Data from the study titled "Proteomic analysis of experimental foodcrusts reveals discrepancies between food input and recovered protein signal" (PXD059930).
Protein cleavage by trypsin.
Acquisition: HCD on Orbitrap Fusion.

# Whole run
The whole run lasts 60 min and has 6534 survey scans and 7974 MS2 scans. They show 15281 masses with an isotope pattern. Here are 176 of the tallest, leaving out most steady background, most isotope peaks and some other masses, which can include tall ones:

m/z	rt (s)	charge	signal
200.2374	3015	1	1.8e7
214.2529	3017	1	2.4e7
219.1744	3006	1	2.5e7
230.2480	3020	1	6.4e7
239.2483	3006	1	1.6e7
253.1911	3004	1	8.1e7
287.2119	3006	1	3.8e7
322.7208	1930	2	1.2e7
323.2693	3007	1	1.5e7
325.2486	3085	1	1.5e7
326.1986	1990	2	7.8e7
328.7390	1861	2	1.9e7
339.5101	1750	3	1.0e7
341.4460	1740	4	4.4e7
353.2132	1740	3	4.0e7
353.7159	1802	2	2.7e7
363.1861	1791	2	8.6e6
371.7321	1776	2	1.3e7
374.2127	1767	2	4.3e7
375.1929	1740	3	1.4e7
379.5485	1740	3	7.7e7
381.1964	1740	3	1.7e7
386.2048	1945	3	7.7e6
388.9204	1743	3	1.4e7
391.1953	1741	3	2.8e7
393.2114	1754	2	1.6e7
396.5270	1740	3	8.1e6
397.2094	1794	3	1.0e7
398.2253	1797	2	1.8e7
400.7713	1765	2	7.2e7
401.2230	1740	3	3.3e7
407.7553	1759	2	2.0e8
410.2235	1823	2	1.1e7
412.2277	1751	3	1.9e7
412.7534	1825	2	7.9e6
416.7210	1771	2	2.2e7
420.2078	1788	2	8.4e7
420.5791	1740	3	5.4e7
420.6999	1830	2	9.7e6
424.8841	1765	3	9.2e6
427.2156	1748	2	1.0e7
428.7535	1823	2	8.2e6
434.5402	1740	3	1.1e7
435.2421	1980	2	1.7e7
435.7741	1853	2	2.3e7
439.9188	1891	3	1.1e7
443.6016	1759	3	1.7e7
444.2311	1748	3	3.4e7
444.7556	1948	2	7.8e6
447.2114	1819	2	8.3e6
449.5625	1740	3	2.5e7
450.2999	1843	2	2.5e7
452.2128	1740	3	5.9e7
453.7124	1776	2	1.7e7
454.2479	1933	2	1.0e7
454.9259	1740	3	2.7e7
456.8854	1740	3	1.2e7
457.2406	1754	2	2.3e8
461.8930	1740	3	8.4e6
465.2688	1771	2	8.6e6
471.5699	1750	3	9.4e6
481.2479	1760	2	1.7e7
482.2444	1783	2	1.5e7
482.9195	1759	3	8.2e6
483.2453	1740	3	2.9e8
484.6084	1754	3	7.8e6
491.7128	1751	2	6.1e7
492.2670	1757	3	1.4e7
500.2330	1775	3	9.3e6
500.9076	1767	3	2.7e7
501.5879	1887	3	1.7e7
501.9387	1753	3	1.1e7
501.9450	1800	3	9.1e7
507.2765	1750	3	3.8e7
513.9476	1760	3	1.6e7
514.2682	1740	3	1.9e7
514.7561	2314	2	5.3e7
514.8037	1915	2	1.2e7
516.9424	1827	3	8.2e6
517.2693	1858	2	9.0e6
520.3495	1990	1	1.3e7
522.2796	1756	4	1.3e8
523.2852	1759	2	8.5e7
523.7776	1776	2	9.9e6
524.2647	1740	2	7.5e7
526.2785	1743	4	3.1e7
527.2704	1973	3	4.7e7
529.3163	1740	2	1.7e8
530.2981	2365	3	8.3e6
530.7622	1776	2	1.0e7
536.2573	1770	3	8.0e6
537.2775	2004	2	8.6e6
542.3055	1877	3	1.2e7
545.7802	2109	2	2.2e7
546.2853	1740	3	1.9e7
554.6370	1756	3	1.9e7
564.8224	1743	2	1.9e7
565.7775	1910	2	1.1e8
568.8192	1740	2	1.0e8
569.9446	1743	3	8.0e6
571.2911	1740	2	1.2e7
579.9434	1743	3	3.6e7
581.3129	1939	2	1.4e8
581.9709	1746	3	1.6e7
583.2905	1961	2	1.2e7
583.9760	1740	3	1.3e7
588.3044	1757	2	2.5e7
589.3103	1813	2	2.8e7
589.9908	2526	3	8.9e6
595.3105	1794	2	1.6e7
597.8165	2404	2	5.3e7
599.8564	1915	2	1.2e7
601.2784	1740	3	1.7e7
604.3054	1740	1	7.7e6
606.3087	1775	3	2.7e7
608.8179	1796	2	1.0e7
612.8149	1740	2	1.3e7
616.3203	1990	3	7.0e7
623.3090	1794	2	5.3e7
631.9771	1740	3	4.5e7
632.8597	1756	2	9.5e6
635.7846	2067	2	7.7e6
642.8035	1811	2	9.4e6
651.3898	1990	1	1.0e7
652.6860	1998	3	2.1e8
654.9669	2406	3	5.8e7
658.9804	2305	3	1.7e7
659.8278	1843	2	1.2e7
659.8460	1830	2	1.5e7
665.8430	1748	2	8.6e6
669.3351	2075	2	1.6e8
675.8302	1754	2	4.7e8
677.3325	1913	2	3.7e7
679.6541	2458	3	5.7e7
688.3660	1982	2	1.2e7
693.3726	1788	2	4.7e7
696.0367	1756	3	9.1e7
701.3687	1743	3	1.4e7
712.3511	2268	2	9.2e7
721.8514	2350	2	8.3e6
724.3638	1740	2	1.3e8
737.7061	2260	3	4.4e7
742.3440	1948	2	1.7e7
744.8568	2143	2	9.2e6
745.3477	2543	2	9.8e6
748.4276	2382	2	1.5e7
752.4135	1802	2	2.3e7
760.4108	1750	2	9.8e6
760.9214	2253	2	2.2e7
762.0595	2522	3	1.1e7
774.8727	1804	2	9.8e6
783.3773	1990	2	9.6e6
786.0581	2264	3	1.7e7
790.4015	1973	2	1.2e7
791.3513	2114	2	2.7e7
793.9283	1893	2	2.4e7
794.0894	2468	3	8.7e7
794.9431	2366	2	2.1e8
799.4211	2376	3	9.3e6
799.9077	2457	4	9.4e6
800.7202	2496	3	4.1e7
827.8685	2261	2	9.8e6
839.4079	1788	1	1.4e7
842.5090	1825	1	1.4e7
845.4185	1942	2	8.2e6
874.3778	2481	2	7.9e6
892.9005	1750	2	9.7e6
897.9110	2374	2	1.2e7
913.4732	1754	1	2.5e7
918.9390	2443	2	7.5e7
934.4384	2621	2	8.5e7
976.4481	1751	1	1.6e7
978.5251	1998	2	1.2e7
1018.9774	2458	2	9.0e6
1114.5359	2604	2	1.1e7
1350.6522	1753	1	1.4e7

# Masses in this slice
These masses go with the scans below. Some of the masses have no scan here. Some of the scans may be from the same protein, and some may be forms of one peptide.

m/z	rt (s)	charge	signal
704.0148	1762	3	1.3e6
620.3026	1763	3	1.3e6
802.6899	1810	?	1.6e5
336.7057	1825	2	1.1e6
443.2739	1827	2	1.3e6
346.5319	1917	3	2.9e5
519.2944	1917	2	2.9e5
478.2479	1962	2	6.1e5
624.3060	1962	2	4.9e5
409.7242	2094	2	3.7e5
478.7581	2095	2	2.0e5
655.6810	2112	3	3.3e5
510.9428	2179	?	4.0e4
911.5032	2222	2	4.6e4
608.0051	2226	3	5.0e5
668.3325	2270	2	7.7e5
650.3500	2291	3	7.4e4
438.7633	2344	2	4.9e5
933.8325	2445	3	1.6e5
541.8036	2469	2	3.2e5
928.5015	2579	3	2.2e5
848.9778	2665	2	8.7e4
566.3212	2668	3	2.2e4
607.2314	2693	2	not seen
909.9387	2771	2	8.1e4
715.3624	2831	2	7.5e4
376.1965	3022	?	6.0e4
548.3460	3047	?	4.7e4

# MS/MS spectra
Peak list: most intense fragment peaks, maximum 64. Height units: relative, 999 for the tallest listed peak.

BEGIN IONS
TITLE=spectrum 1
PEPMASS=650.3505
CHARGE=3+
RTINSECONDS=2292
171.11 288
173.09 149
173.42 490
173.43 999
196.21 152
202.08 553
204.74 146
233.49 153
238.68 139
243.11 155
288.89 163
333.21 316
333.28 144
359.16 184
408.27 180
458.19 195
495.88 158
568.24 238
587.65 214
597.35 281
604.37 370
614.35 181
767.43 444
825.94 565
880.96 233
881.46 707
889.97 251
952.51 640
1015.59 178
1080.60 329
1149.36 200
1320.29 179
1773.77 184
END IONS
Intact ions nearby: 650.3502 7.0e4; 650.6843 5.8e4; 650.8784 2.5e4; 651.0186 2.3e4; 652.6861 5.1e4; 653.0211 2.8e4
Matched peaks:
333.21: y3 +SVK
604.37: y6 +SAL
767.43: y7 +Y
952.51: y9 +NA
1080.60: y10 +K
597.35: y11 2+ +I
825.94: y15 2+
889.97: y16 2+ +Q
171.11: b2 +AV
880.96: y16-H2O 2+
881.46: y16-NH3 2+
243.11: internal-QN
458.19: internal-NLDD
Rank 1: AVQNLDDIKNAYSALSVK
ID confidence: probable

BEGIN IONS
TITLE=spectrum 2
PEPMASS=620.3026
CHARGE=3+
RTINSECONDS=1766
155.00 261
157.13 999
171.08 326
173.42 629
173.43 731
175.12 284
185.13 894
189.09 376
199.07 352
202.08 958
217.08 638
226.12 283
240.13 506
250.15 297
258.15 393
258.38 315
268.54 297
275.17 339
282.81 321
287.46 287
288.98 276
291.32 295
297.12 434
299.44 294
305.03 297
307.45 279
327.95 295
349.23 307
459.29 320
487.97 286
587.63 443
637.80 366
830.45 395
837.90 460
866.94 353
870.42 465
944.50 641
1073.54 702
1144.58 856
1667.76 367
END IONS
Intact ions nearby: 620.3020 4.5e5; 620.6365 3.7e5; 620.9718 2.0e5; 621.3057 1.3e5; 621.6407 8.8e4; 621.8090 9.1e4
Matched peaks:
275.17: y2 +QK
459.29: y4 +AI
830.45: y7 +YHA
944.50: y8 +N
1073.54: y9 +E
1144.58: y10 +A
837.90: y15 2+
185.13: b2 +LA
258.15: y2-NH3
157.13: a2
Rank 1: LASEENAAENYHAAIQK
ID confidence: probable

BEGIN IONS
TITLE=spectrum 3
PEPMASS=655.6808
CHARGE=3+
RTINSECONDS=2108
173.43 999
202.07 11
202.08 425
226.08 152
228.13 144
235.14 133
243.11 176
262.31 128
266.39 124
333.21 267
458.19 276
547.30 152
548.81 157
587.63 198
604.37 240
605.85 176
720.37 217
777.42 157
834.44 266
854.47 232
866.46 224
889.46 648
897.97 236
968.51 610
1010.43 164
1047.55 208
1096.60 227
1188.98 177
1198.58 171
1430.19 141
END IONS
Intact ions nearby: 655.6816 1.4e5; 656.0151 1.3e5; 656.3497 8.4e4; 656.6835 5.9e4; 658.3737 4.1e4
Matched peaks:
333.21: y3 +SVK
604.37: y6 +SAL
854.47: y8 +SY
968.51: y9 +N
1096.60: y10 +K
548.81: y10 2+
720.37: y13 2+ +DDI
897.97: y16 2+ +QNL
889.46: y16-NH3 2+
458.19: internal-NLDD
Rank 1: AVQNLDDIKNSYSALSVK
ID confidence: probable

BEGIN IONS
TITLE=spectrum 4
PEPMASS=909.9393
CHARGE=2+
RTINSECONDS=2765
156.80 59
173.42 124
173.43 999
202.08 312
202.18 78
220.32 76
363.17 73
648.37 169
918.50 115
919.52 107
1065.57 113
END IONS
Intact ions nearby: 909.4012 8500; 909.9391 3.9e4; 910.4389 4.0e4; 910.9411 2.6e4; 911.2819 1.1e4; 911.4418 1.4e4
Matched peaks:
648.37: y6
918.50: y9 +GVN
1065.57: y10 +F
Rank 1: EAYQDFFGVNPIGSFK
ID confidence: uncertain

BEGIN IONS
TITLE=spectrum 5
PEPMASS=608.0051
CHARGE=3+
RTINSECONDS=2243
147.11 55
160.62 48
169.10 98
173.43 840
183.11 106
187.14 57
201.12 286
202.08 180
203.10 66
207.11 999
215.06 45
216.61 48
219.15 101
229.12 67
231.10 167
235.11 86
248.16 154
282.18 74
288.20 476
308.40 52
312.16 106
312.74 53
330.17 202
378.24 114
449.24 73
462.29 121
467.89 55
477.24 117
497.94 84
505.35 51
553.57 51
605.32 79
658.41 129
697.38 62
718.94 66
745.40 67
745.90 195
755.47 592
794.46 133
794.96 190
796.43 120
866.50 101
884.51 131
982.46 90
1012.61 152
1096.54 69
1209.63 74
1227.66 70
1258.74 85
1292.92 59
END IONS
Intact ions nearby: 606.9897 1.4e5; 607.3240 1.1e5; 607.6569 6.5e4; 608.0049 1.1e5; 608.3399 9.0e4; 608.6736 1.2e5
Matched peaks:
147.11: y1 +K
248.16: y2 +T
462.29: y4 +TI
658.41: y6 +PV
755.47: y7 +P
378.24: y7 2+
884.51: y8 +E
1012.61: y9 +K
1258.74: y11 +FV
794.46: y14 2+ +TEV
235.11: b2 +SF
866.50: y8-H2O
207.11: a2
312.16: internal-TEV-H2O
330.17: internal-TEV
477.24: internal-FTEV
794.96: y14 2+ isotope
Rank 1: SFTEVFVKEPPVTITK
ID confidence: secure

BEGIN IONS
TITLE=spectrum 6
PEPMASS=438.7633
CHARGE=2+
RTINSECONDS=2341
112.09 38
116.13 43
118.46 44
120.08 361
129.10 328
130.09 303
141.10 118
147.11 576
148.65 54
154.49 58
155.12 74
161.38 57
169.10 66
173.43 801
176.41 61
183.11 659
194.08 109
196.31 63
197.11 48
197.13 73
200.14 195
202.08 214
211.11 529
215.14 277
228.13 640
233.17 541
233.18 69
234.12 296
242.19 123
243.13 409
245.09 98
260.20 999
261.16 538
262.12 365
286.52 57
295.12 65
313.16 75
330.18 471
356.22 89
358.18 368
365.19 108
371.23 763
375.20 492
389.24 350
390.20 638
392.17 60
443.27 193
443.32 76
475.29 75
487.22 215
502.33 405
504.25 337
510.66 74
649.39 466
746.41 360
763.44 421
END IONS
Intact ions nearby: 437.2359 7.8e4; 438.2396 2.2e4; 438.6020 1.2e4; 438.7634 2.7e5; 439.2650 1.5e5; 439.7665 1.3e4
Matched peaks:
147.11: y1 +K
260.20: y2 +I
389.24: y3 +E
502.33: y4 +I
649.39: y5 +F
763.44: y6 +N
228.13: b2 +LN
375.20: b3 +F
129.10: y1-H2O
130.09: y1-NH3
242.19: y2-H2O
371.23: y3-H2O
746.41: y6-NH3
211.11: b2-NH3
358.18: b3-NH3
200.14: a2
215.14: internal-IE-CO
233.17: internal-FI-CO
234.12: internal-NF-CO
243.13: internal-IE
261.16: internal-FI
262.12: internal-NF
356.22: internal-IEI
390.20: internal-FIE
504.25: internal-NFIE
120.08: F immonium
Rank 1: LNFIEIK
ID confidence: secure

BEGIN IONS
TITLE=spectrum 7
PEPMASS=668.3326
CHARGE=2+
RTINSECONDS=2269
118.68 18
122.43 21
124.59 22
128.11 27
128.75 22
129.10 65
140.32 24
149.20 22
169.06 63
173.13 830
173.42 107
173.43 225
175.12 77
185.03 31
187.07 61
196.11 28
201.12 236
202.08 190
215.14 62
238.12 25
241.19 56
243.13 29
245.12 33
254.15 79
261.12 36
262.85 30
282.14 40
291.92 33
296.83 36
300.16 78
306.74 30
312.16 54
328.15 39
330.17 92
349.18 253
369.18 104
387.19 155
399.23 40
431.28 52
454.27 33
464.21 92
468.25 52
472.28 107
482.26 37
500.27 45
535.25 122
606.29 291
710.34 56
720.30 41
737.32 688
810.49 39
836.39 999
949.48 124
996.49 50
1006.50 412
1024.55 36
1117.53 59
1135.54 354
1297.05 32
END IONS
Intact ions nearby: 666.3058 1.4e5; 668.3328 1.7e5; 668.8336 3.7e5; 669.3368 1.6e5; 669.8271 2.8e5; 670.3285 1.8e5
Matched peaks:
175.12: y1 +R
349.18: y3 +SS
464.21: y4 +D
535.25: y5 +A
606.29: y6 +A
737.32: y7 +M
836.39: y8 +V
949.48: y9 +I
1006.50: y10 +G
1135.54: y11 +E
201.12: b2 +SI
330.17: b3 +E
387.19: b4 +G
500.27: b5 +I
245.12: y2-NH3
720.30: y7-NH3
1117.53: y11-H2O
312.16: b3-H2O
369.18: b4-H2O
482.26: b5-H2O
173.13: a2
472.28: a5
169.06: internal-EG-H2O
187.07: internal-EG
215.14: internal-IE-CO
243.13: internal-IE
282.14: internal-IEG-H2O
300.16: internal-IEG
399.23: internal-EGIV
Rank 1: SIEGIVMAADSSR
ID confidence: secure

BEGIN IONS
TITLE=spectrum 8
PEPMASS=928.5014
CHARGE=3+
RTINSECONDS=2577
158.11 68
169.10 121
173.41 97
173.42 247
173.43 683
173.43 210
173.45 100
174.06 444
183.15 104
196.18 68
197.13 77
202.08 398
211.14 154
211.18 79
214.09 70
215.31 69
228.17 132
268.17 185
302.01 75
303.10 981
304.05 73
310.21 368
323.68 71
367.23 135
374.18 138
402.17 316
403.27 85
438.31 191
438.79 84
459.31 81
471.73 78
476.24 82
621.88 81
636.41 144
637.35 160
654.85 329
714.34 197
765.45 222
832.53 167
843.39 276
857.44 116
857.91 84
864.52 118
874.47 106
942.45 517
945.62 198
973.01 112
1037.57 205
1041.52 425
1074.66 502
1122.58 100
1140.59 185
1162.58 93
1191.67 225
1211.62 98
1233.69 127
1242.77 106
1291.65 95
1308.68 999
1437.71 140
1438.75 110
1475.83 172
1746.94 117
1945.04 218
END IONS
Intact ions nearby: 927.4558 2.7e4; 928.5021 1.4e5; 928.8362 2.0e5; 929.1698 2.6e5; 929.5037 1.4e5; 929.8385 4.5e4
Matched peaks:
476.24: y4
714.34: y6 +HT
843.39: y7 +E
942.45: y8 +V
471.73: y8 2+
1041.52: y9 +V
1140.59: y10 +V
1211.62: y11 +A
1308.68: y12 +P
654.85: y12 2+
1437.71: y13 +E
1746.94: y16 +PVL
1945.04: y18 +PT
973.01: y18 2+
1191.67: y22 2+
174.06: b1 +(ac)-M
303.10: b2 +E
402.17: b3 +V
1037.57: b9
1233.69: b11 +PV
1475.83: b13 +LE
1122.58: y10-H2O
1291.65: y12-NH3
374.18: a3
169.10: internal-PA
183.15: internal-PI-CO
197.13: internal-VP
211.14: internal-PI
228.17: internal-VK
268.17: internal-PAV
310.21: internal-VPI
367.23: internal-PAVV
438.31: internal-PIVK
636.41: internal-PIVKPT
637.35: internal-PTPVLE
Rank 1: (ac)-MEVPIVKPTPVLEPAVVVEHTEEAK
ID confidence: secure

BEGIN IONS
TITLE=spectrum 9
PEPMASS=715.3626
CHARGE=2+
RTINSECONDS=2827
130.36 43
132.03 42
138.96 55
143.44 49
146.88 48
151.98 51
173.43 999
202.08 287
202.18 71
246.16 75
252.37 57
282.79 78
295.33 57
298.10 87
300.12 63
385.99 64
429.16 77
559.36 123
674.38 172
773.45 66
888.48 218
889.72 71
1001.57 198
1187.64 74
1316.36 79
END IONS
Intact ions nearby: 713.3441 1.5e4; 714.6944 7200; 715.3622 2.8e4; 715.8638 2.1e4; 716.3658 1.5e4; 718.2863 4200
Matched peaks:
246.16: y2 +AR
559.36: y5 +SLI
674.38: y6 +D
773.45: y7 +V
888.48: y8 +D
1001.57: y9 +L
1187.64: y11 +GE
300.12: b3 +(ac)-AEG
429.16: b4 +E
Rank 1: (ac)-AEGELDVDSLIAR
ID confidence: secure

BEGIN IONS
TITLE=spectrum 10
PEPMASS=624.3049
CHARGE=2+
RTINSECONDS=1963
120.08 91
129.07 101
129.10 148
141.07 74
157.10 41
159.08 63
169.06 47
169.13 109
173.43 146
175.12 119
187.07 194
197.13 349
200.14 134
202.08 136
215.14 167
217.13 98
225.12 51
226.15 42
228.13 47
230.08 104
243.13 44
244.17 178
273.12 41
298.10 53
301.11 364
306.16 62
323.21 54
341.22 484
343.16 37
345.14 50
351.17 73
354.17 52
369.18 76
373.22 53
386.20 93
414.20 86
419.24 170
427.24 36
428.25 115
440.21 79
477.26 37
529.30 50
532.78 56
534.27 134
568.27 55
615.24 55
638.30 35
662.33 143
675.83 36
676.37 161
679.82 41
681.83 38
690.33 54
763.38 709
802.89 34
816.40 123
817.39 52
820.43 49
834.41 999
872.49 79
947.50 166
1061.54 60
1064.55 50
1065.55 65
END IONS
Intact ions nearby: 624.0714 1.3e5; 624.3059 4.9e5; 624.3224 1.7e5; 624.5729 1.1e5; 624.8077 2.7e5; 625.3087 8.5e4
Matched peaks:
175.12: y1 +R
306.16: y2 +M
419.24: y3 +L
534.27: y4 +D
662.33: y5 +Q
763.38: y6 +T
834.41: y7 +A
947.50: y8 +L
1061.54: y9 +N
187.07: b2 +AD
301.11: b3 +N
414.20: b4 +L
816.40: y7-H2O
817.39: y7-NH3
169.06: b2-H2O
568.27: b6-H2O
159.08: a2
273.12: a3
386.20: a4
200.14: internal-NL-CO
228.13: internal-NL
230.08: internal-DN
343.16: internal-DNL
345.14: internal-TQD
Rank 1: ADNLATQDLMR
ID confidence: secure

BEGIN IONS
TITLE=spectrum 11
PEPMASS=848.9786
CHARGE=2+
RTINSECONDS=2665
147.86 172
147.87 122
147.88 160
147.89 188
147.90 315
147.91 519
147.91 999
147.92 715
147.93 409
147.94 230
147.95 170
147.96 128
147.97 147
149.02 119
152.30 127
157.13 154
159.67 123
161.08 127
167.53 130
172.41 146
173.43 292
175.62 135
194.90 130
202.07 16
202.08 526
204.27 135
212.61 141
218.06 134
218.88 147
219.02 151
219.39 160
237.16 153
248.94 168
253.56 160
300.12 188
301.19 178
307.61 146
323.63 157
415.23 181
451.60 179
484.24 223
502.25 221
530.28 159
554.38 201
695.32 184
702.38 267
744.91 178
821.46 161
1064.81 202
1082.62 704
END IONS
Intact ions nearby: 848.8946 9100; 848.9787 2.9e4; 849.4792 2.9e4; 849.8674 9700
Matched peaks:
301.19: y3 +PGK
415.23: y4 +N
702.38: y7 +SSI
502.25: b5
1082.62: b11
484.24: b5-H2O
157.13: a2
Rank 1: AITSELPGLLSSINPGK
ID confidence: probable

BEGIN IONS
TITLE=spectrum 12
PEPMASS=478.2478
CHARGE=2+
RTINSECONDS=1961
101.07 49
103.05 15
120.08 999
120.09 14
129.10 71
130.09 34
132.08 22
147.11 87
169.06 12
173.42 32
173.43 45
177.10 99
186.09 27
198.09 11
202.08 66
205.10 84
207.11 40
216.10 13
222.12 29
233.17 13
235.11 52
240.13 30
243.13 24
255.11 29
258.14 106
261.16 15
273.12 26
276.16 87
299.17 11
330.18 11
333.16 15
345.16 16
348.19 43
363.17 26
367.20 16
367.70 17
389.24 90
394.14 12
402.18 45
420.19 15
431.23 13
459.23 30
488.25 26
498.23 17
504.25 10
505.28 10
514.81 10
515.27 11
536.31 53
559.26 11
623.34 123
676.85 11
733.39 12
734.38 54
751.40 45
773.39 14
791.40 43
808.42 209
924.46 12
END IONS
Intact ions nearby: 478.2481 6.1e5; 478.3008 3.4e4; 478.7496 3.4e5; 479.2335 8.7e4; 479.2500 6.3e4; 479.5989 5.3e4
Matched peaks:
147.11: y1 +K
276.16: y2 +E
389.24: y3 +L
536.31: y4 +F
623.34: y5 +S
751.40: y6 +Q
808.42: y7 +G
205.10: b2 +FG
333.16: b3 +Q
420.19: b4 +S
129.10: y1-H2O
130.09: y1-NH3
258.14: y2-H2O
733.39: y6-H2O
734.38: y6-NH3
367.20: y6-H2O 2+
791.40: y7-NH3
402.18: b4-H2O
177.10: a2
186.09: internal-GQ
198.09: internal-QS-H2O
207.11: internal-SF-CO
216.10: internal-QS
233.17: internal-FL-CO
235.11: internal-SF
243.13: internal-LE
255.11: internal-GQS-H2O
261.16: internal-FL
273.12: internal-GQS
330.18: internal-SFL-H2O
345.16: internal-QSF-H2O
348.19: internal-SFL
363.17: internal-QSF
101.07: Q immonium
120.08: F immonium
Rank 1: FGQSFLEK
ID confidence: secure

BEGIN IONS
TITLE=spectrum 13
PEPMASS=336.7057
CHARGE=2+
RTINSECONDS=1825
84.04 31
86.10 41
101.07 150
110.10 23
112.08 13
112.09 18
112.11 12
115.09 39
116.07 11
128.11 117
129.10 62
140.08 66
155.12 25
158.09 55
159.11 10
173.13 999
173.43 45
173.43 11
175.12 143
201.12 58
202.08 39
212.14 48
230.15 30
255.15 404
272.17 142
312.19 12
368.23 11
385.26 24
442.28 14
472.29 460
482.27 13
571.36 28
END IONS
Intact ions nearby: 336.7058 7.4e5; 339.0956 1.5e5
Matched peaks: none made
Rank 1: none found

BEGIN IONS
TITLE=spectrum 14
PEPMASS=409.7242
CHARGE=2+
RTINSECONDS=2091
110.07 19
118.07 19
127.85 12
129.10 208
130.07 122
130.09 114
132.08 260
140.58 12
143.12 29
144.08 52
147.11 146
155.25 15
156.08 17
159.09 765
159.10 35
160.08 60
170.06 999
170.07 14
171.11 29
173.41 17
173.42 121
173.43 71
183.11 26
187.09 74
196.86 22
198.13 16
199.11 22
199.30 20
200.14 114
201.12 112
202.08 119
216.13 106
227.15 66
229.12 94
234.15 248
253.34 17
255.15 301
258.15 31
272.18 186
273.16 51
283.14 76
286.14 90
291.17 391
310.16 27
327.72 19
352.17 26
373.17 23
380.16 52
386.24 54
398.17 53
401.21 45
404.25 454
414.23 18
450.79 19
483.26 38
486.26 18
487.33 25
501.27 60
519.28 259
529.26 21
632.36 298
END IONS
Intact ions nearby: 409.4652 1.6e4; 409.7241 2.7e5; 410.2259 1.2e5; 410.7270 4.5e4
Matched peaks:
147.11: y1 +K
234.15: y2 +S
291.17: y3 +G
404.25: y4 +L
519.28: y5 +D
632.36: y6 +L
129.10: y1-H2O
130.09: y1-NH3
216.13: y2-H2O
273.16: y3-H2O
386.24: y4-H2O
501.27: y5-H2O
272.18: a2
401.21: precursor-NH3 2+
143.12: internal-LG-CO
171.11: internal-LG
201.12: internal-LD-CO
229.12: internal-LD
258.15: internal-LGS
286.14: internal-DLG
373.17: internal-DLGS
159.09: W immonium
Rank 1: WLDLGSK
ID confidence: secure

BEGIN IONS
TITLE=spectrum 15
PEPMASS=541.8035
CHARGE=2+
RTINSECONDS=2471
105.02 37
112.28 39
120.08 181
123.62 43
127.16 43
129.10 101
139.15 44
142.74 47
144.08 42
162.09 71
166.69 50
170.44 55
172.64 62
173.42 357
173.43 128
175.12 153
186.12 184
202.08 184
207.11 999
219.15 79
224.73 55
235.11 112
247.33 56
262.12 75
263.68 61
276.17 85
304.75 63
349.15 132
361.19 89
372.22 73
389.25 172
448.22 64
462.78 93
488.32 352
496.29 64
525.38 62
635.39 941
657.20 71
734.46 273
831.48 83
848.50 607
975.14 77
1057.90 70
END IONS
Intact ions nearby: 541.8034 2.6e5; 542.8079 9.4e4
Matched peaks:
175.12: y1 +R
276.17: y2 +T
389.25: y3 +L
488.32: y4 +V
635.39: y5 +F
448.22: b4
372.22: y3-NH3
235.11: a2
120.08: F immonium
Rank 1: DFGKFVLTR
ID confidence: probable

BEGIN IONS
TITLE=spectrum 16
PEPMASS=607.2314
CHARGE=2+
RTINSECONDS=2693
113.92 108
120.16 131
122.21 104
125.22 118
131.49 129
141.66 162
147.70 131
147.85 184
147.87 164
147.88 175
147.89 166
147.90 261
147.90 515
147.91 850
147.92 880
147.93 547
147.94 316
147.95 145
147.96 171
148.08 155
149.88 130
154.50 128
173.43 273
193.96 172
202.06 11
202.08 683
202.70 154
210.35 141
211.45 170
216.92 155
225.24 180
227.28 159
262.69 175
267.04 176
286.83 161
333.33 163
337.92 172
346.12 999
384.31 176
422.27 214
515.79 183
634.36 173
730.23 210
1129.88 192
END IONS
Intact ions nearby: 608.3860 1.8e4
Matched peaks: none made
Rank 1: not identified

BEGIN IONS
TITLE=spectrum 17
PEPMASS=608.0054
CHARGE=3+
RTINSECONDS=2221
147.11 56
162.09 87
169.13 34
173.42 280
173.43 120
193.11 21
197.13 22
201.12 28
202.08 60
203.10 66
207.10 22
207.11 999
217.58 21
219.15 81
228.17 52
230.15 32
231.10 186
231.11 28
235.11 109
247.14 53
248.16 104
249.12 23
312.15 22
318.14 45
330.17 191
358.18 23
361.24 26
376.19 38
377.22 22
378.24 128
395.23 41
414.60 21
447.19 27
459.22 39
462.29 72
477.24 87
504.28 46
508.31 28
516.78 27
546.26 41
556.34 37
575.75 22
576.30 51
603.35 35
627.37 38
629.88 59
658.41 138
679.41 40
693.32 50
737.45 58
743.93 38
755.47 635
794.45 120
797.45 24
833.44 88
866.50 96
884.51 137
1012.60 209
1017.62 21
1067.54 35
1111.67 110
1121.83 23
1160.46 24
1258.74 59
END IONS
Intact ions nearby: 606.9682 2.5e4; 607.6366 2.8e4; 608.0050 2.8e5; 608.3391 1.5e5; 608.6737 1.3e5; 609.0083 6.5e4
Same precursor as scan 5 and at about the same time. The peaks in common include that scan's y4, y6, y7, y7 2+, y8, y9, y11 and y14 2+.
Matched peaks:
147.11: y1 +K
248.16: y2 +T
361.24: y3 +I
462.29: y4 +T
658.41: y6 +PV
755.47: y7 +P
378.24: y7 2+
884.51: y8 +E
1012.60: y9 +K
1111.67: y10 +V
556.34: y10 2+
1258.74: y11 +F
629.88: y11 2+
679.41: y12 2+ +V
743.93: y13 2+ +E
794.45: y14 2+ +T
235.11: b2 +SF
1067.54: b9
230.15: y2-H2O
737.45: y7-H2O
866.50: y8-H2O
318.14: b3-H2O
447.19: b4-H2O
546.26: b5-H2O
693.32: b6-H2O
207.11: a2
169.13: internal-PV-CO
197.13: internal-PV
201.12: internal-VT
203.10: internal-TE-CO
219.15: internal-VF-CO
228.17: internal-VK
231.10: internal-TE
231.11: internal-FT-H2O
247.14: internal-VF
249.12: internal-FT
312.15: internal-TEV-H2O
330.17: internal-TEV
358.18: internal-EVF-H2O
376.19: internal-EVF
395.23: internal-PPVT
477.24: internal-FTEV
504.28: internal-FVKE
508.31: internal-PPVTI
Rank 1: SFTEVFVKEPPVTITK
ID confidence: secure

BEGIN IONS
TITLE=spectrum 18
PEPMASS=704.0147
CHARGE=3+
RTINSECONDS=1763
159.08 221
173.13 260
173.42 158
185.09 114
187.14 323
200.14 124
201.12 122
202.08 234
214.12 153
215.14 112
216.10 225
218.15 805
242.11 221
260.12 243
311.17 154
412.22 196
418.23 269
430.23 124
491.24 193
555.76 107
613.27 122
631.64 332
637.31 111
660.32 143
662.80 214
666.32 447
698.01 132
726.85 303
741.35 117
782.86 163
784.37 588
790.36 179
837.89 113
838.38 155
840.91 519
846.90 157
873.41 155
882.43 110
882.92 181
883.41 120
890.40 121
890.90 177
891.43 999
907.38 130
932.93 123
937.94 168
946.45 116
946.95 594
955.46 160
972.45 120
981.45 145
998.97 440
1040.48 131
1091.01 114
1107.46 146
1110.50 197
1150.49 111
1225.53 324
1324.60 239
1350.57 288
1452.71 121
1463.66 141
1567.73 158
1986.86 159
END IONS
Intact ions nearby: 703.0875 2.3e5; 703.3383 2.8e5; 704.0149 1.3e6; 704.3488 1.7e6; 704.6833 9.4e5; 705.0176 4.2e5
Matched peaks:
218.15: y2 +AK
418.23: y4 +AE
981.45: y8
491.24: y8 2+
1110.50: y9 +E
555.76: y9 2+
1225.53: y10 +D
613.27: y10 2+
1324.60: y11 +V
662.80: y11 2+
1452.71: y12 +K
726.85: y12 2+
1567.73: y13 +D
784.37: y13 2+
840.91: y14 2+ +I
891.43: y15 2+ +T
955.46: y16 2+ +Q
637.31: y16 3+
998.97: y17 2+ +S
666.32: y17 3+
201.12: b2 +LS
430.23: b4 +QT
846.90: b14 2+
882.43: b15 2+ +A
946.95: b16 2+ +E
200.14: y2-H2O
882.92: y15-NH3 2+
946.45: y16-H2O 2+
311.17: b3-H2O
412.22: b4-H2O
837.89: b14-H2O 2+
873.41: b15-H2O 2+
937.94: b16-H2O 2+
173.13: a2
698.01: precursor-H2O 3+
187.14: internal-TI-CO
215.14: internal-TI
216.10: internal-SQ
Rank 1: LSQTIDKVDEERYDAEAK
ID confidence: secure

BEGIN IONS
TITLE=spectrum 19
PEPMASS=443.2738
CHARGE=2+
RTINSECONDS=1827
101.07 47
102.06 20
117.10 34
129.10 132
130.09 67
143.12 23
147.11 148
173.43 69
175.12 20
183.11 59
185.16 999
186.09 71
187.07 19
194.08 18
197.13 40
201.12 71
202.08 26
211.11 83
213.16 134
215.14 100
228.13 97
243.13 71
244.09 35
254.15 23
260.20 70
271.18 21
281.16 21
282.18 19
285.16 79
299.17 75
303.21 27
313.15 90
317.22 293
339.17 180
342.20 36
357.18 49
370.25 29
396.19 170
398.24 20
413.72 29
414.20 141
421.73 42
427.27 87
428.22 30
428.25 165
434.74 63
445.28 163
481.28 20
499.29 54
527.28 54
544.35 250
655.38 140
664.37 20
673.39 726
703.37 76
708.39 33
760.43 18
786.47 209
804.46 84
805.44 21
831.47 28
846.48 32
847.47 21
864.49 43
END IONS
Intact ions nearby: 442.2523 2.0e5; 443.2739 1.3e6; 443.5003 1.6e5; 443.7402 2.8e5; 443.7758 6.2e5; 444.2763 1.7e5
Matched peaks:
147.11: y1 +K
260.20: y2 +I
317.22: y3 +G
445.28: y4 +Q
544.35: y5 +V
673.39: y6 +E
786.47: y7 +I
213.16: b2 +VI
342.20: b3 +E
129.10: y1-H2O
130.09: y1-NH3
427.27: y4-H2O
428.25: y4-NH3
655.38: y6-H2O
185.16: a2
186.09: internal-QG
215.14: internal-IE-CO
228.13: internal-VQ
243.13: internal-IE
285.16: internal-VQG
299.17: internal-QGI
339.17: internal-EVQ-H2O
357.18: internal-EVQ
398.24: internal-VQGI
414.20: internal-EVQG
101.07: Q immonium
102.06: E immonium
Rank 1: VIEVQGIK
ID confidence: secure

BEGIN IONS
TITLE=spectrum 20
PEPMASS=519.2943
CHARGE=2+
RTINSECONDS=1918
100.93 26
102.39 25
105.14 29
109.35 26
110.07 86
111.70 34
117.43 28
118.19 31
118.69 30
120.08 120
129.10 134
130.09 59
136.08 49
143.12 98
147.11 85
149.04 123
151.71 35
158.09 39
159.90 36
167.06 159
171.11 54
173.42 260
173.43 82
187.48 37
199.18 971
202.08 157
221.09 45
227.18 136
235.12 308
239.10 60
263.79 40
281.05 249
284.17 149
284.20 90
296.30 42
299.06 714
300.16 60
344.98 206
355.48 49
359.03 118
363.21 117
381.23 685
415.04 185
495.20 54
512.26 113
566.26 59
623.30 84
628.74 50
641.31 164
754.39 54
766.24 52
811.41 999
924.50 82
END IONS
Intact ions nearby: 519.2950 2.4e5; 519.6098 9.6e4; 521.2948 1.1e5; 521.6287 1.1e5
Matched peaks:
147.11: y1 +K
284.17: y2 +H
381.23: y3 +P
512.26: y4 +M
641.31: y5 +E
754.39: y6 +I
811.41: y7 +G
924.50: y8 +I
227.18: b2 +LI
284.20: b3 +G
129.10: y1-H2O
130.09: y1-NH3
363.21: y3-H2O
623.30: y5-H2O
199.18: a2
143.12: internal-IG-CO
171.11: internal-IG
235.12: internal-PH
300.16: internal-GIE
495.20: internal-EMPH
110.07: H immonium
Rank 1: LIGIEMPHK
ID confidence: secure

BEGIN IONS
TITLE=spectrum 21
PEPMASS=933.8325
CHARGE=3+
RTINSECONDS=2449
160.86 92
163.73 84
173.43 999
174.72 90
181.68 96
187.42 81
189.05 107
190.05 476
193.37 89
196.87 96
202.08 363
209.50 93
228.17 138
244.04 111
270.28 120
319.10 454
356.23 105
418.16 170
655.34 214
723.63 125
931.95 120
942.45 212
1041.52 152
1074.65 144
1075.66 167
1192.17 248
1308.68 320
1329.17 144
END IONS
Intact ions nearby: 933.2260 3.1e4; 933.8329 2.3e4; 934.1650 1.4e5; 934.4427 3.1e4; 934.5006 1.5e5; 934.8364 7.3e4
Against scan 8, this peptide measures about 15.99 Da heavier. Shared peaks include that scan's y8, y9 and y12. Shifted by that mass: that scan's b1 to 190.05, b2 to 319.10, b3 to 418.16.
Matched peaks:
942.45: y8
1041.52: y9 +V
1308.68: y12 +PAV
190.05: b1 +(ac)-M(ox)
319.10: b2 +E
418.16: b3 +V
Rank 1: (ac)-M(ox)EVPIVKPTPVLEPAVVVEHTEEAK
ID confidence: probable

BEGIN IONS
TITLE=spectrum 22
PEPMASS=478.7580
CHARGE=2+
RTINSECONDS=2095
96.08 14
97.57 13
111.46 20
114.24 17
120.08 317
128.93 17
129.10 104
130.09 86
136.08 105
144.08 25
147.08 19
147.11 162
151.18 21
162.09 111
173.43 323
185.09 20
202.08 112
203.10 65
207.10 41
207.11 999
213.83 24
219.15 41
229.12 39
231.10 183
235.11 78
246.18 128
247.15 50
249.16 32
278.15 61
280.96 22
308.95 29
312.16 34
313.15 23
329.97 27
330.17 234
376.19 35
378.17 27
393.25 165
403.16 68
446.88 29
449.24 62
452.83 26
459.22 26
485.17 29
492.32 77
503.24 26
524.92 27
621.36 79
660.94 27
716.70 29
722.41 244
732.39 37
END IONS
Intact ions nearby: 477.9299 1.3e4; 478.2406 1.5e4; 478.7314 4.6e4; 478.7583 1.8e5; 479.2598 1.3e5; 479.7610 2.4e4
Against scan 5, this peptide measures about 865.49 Da lighter. Shared peaks include that scan's b2 and y1. Moved by the same mass: that scan's y11 to 393.25 (y3 here).
Matched peaks:
147.11: y1 +K
246.18: y2 +V
393.25: y3 +F
492.32: y4 +V
621.36: y5 +E
722.41: y6 +T
235.11: b2 +SF
129.10: y1-H2O
130.09: y1-NH3
207.11: a2
203.10: internal-TE-CO
219.15: internal-VF-CO
229.12: internal-EV
231.10: internal-TE
247.15: internal-VF
312.16: internal-TEV-H2O
330.17: internal-TEV
376.19: internal-EVF
378.17: internal-FTE
120.08: F immonium
Rank 1: SFTEVFVK
ID confidence: secure

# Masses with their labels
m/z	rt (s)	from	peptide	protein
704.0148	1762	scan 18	LSQTIDKVDEERYDAEAK	Fast myotomal muscle troponin-I (O13093)
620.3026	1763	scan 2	LASEENAAENYHAAIQK	Sarcalumenin isoform X1 (A0ABM3EKJ1)
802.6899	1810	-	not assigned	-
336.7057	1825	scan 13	not assigned	-
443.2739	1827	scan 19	VIEVQGIK	Fast myotomal muscle troponin-I (O13093)
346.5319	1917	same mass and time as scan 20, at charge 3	LIGIEMPHK	Sarcalumenin isoform X1 (A0ABM3EKJ1)
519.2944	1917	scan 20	LIGIEMPHK	Sarcalumenin isoform X1 (A0ABM3EKJ1)
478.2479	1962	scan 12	FGQSFLEK	Sarcalumenin isoform X1 (A0ABM3EKJ1)
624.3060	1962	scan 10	ADNLATQDLMR	Sarcalumenin isoform X1 (A0ABM3EKJ1)
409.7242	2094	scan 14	WLDLGSK	mybpc2a
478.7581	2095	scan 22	SFTEVFVK	mybpc2a
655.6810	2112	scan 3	AVQNLDDIKNSYSALSVK	a variant or close relative of hbb
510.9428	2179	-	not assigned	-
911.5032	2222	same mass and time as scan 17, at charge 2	SFTEVFVKEPPVTITK	mybpc2a
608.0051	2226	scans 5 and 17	SFTEVFVKEPPVTITK	mybpc2a
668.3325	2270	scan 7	SIEGIVMAADSSR	Sarcalumenin isoform X1 (A0ABM3EKJ1)
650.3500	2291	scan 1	AVQNLDDIKNAYSALSVK	a variant or close relative of hbb
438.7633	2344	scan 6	LNFIEIK	mybpc2a
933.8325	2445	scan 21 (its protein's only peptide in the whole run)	(ac)-M(ox)EVPIVKPTPVLEPAVVVEHTEEAK	asph (rests on one peptide)
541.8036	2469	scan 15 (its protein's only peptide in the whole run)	DFGKFVLTR	CUB and sushi domain-containing protein 1 (A0A1S3SY02) (rests on one peptide)
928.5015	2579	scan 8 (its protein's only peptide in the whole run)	(ac)-MEVPIVKPTPVLEPAVVVEHTEEAK	asph (rests on one peptide)
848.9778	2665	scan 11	AITSELPGLLSSINPGK	Sarcalumenin isoform X1 (A0ABM3EKJ1)
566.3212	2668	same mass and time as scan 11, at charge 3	AITSELPGLLSSINPGK	Sarcalumenin isoform X1 (A0ABM3EKJ1)
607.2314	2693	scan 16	not assigned	-
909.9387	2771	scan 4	EAYQDFFGVNPIGSFK (uncertain)	Sarcalumenin isoform X1 (A0ABM3EKJ1), if the peptide is right
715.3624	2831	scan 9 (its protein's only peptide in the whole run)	(ac)-AEGELDVDSLIAR	Serine/threonine-protein phosphatase (A0A1S3N6S5) (rests on one peptide)
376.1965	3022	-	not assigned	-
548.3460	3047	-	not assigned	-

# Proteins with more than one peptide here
- Scans 1 and 3: 2 peptides of Hemoglobin subunit beta (hbb, Q91473, Salmo salar) or of its close relatives.
- Scans 2, 7, 10, 11, 12 and 20: 6 peptides of Sarcalumenin isoform X1 (LOC106601888, A0ABM3EKJ1, Salmo salar). These scans cover residues 43-59, 155-167, 175-191, 267-277 and 444-460 of its 484 residues. Scan 4 may belong here too.
- Scans 5, 6, 14, 17 and 22: 4 peptides of Myosin binding protein Ca isoform X1 (mybpc2a, A0ABM3EJJ7, Salmo salar). These scans cover residues 117-123, 350-365 and 534-540 of its 1162 residues.
- Scans 18 and 19: 2 peptides of Fast myotomal muscle troponin-I (LOC100136569, O13093, Salmo salar). These scans cover residues 63-80 and 95-102 of its 172 residues.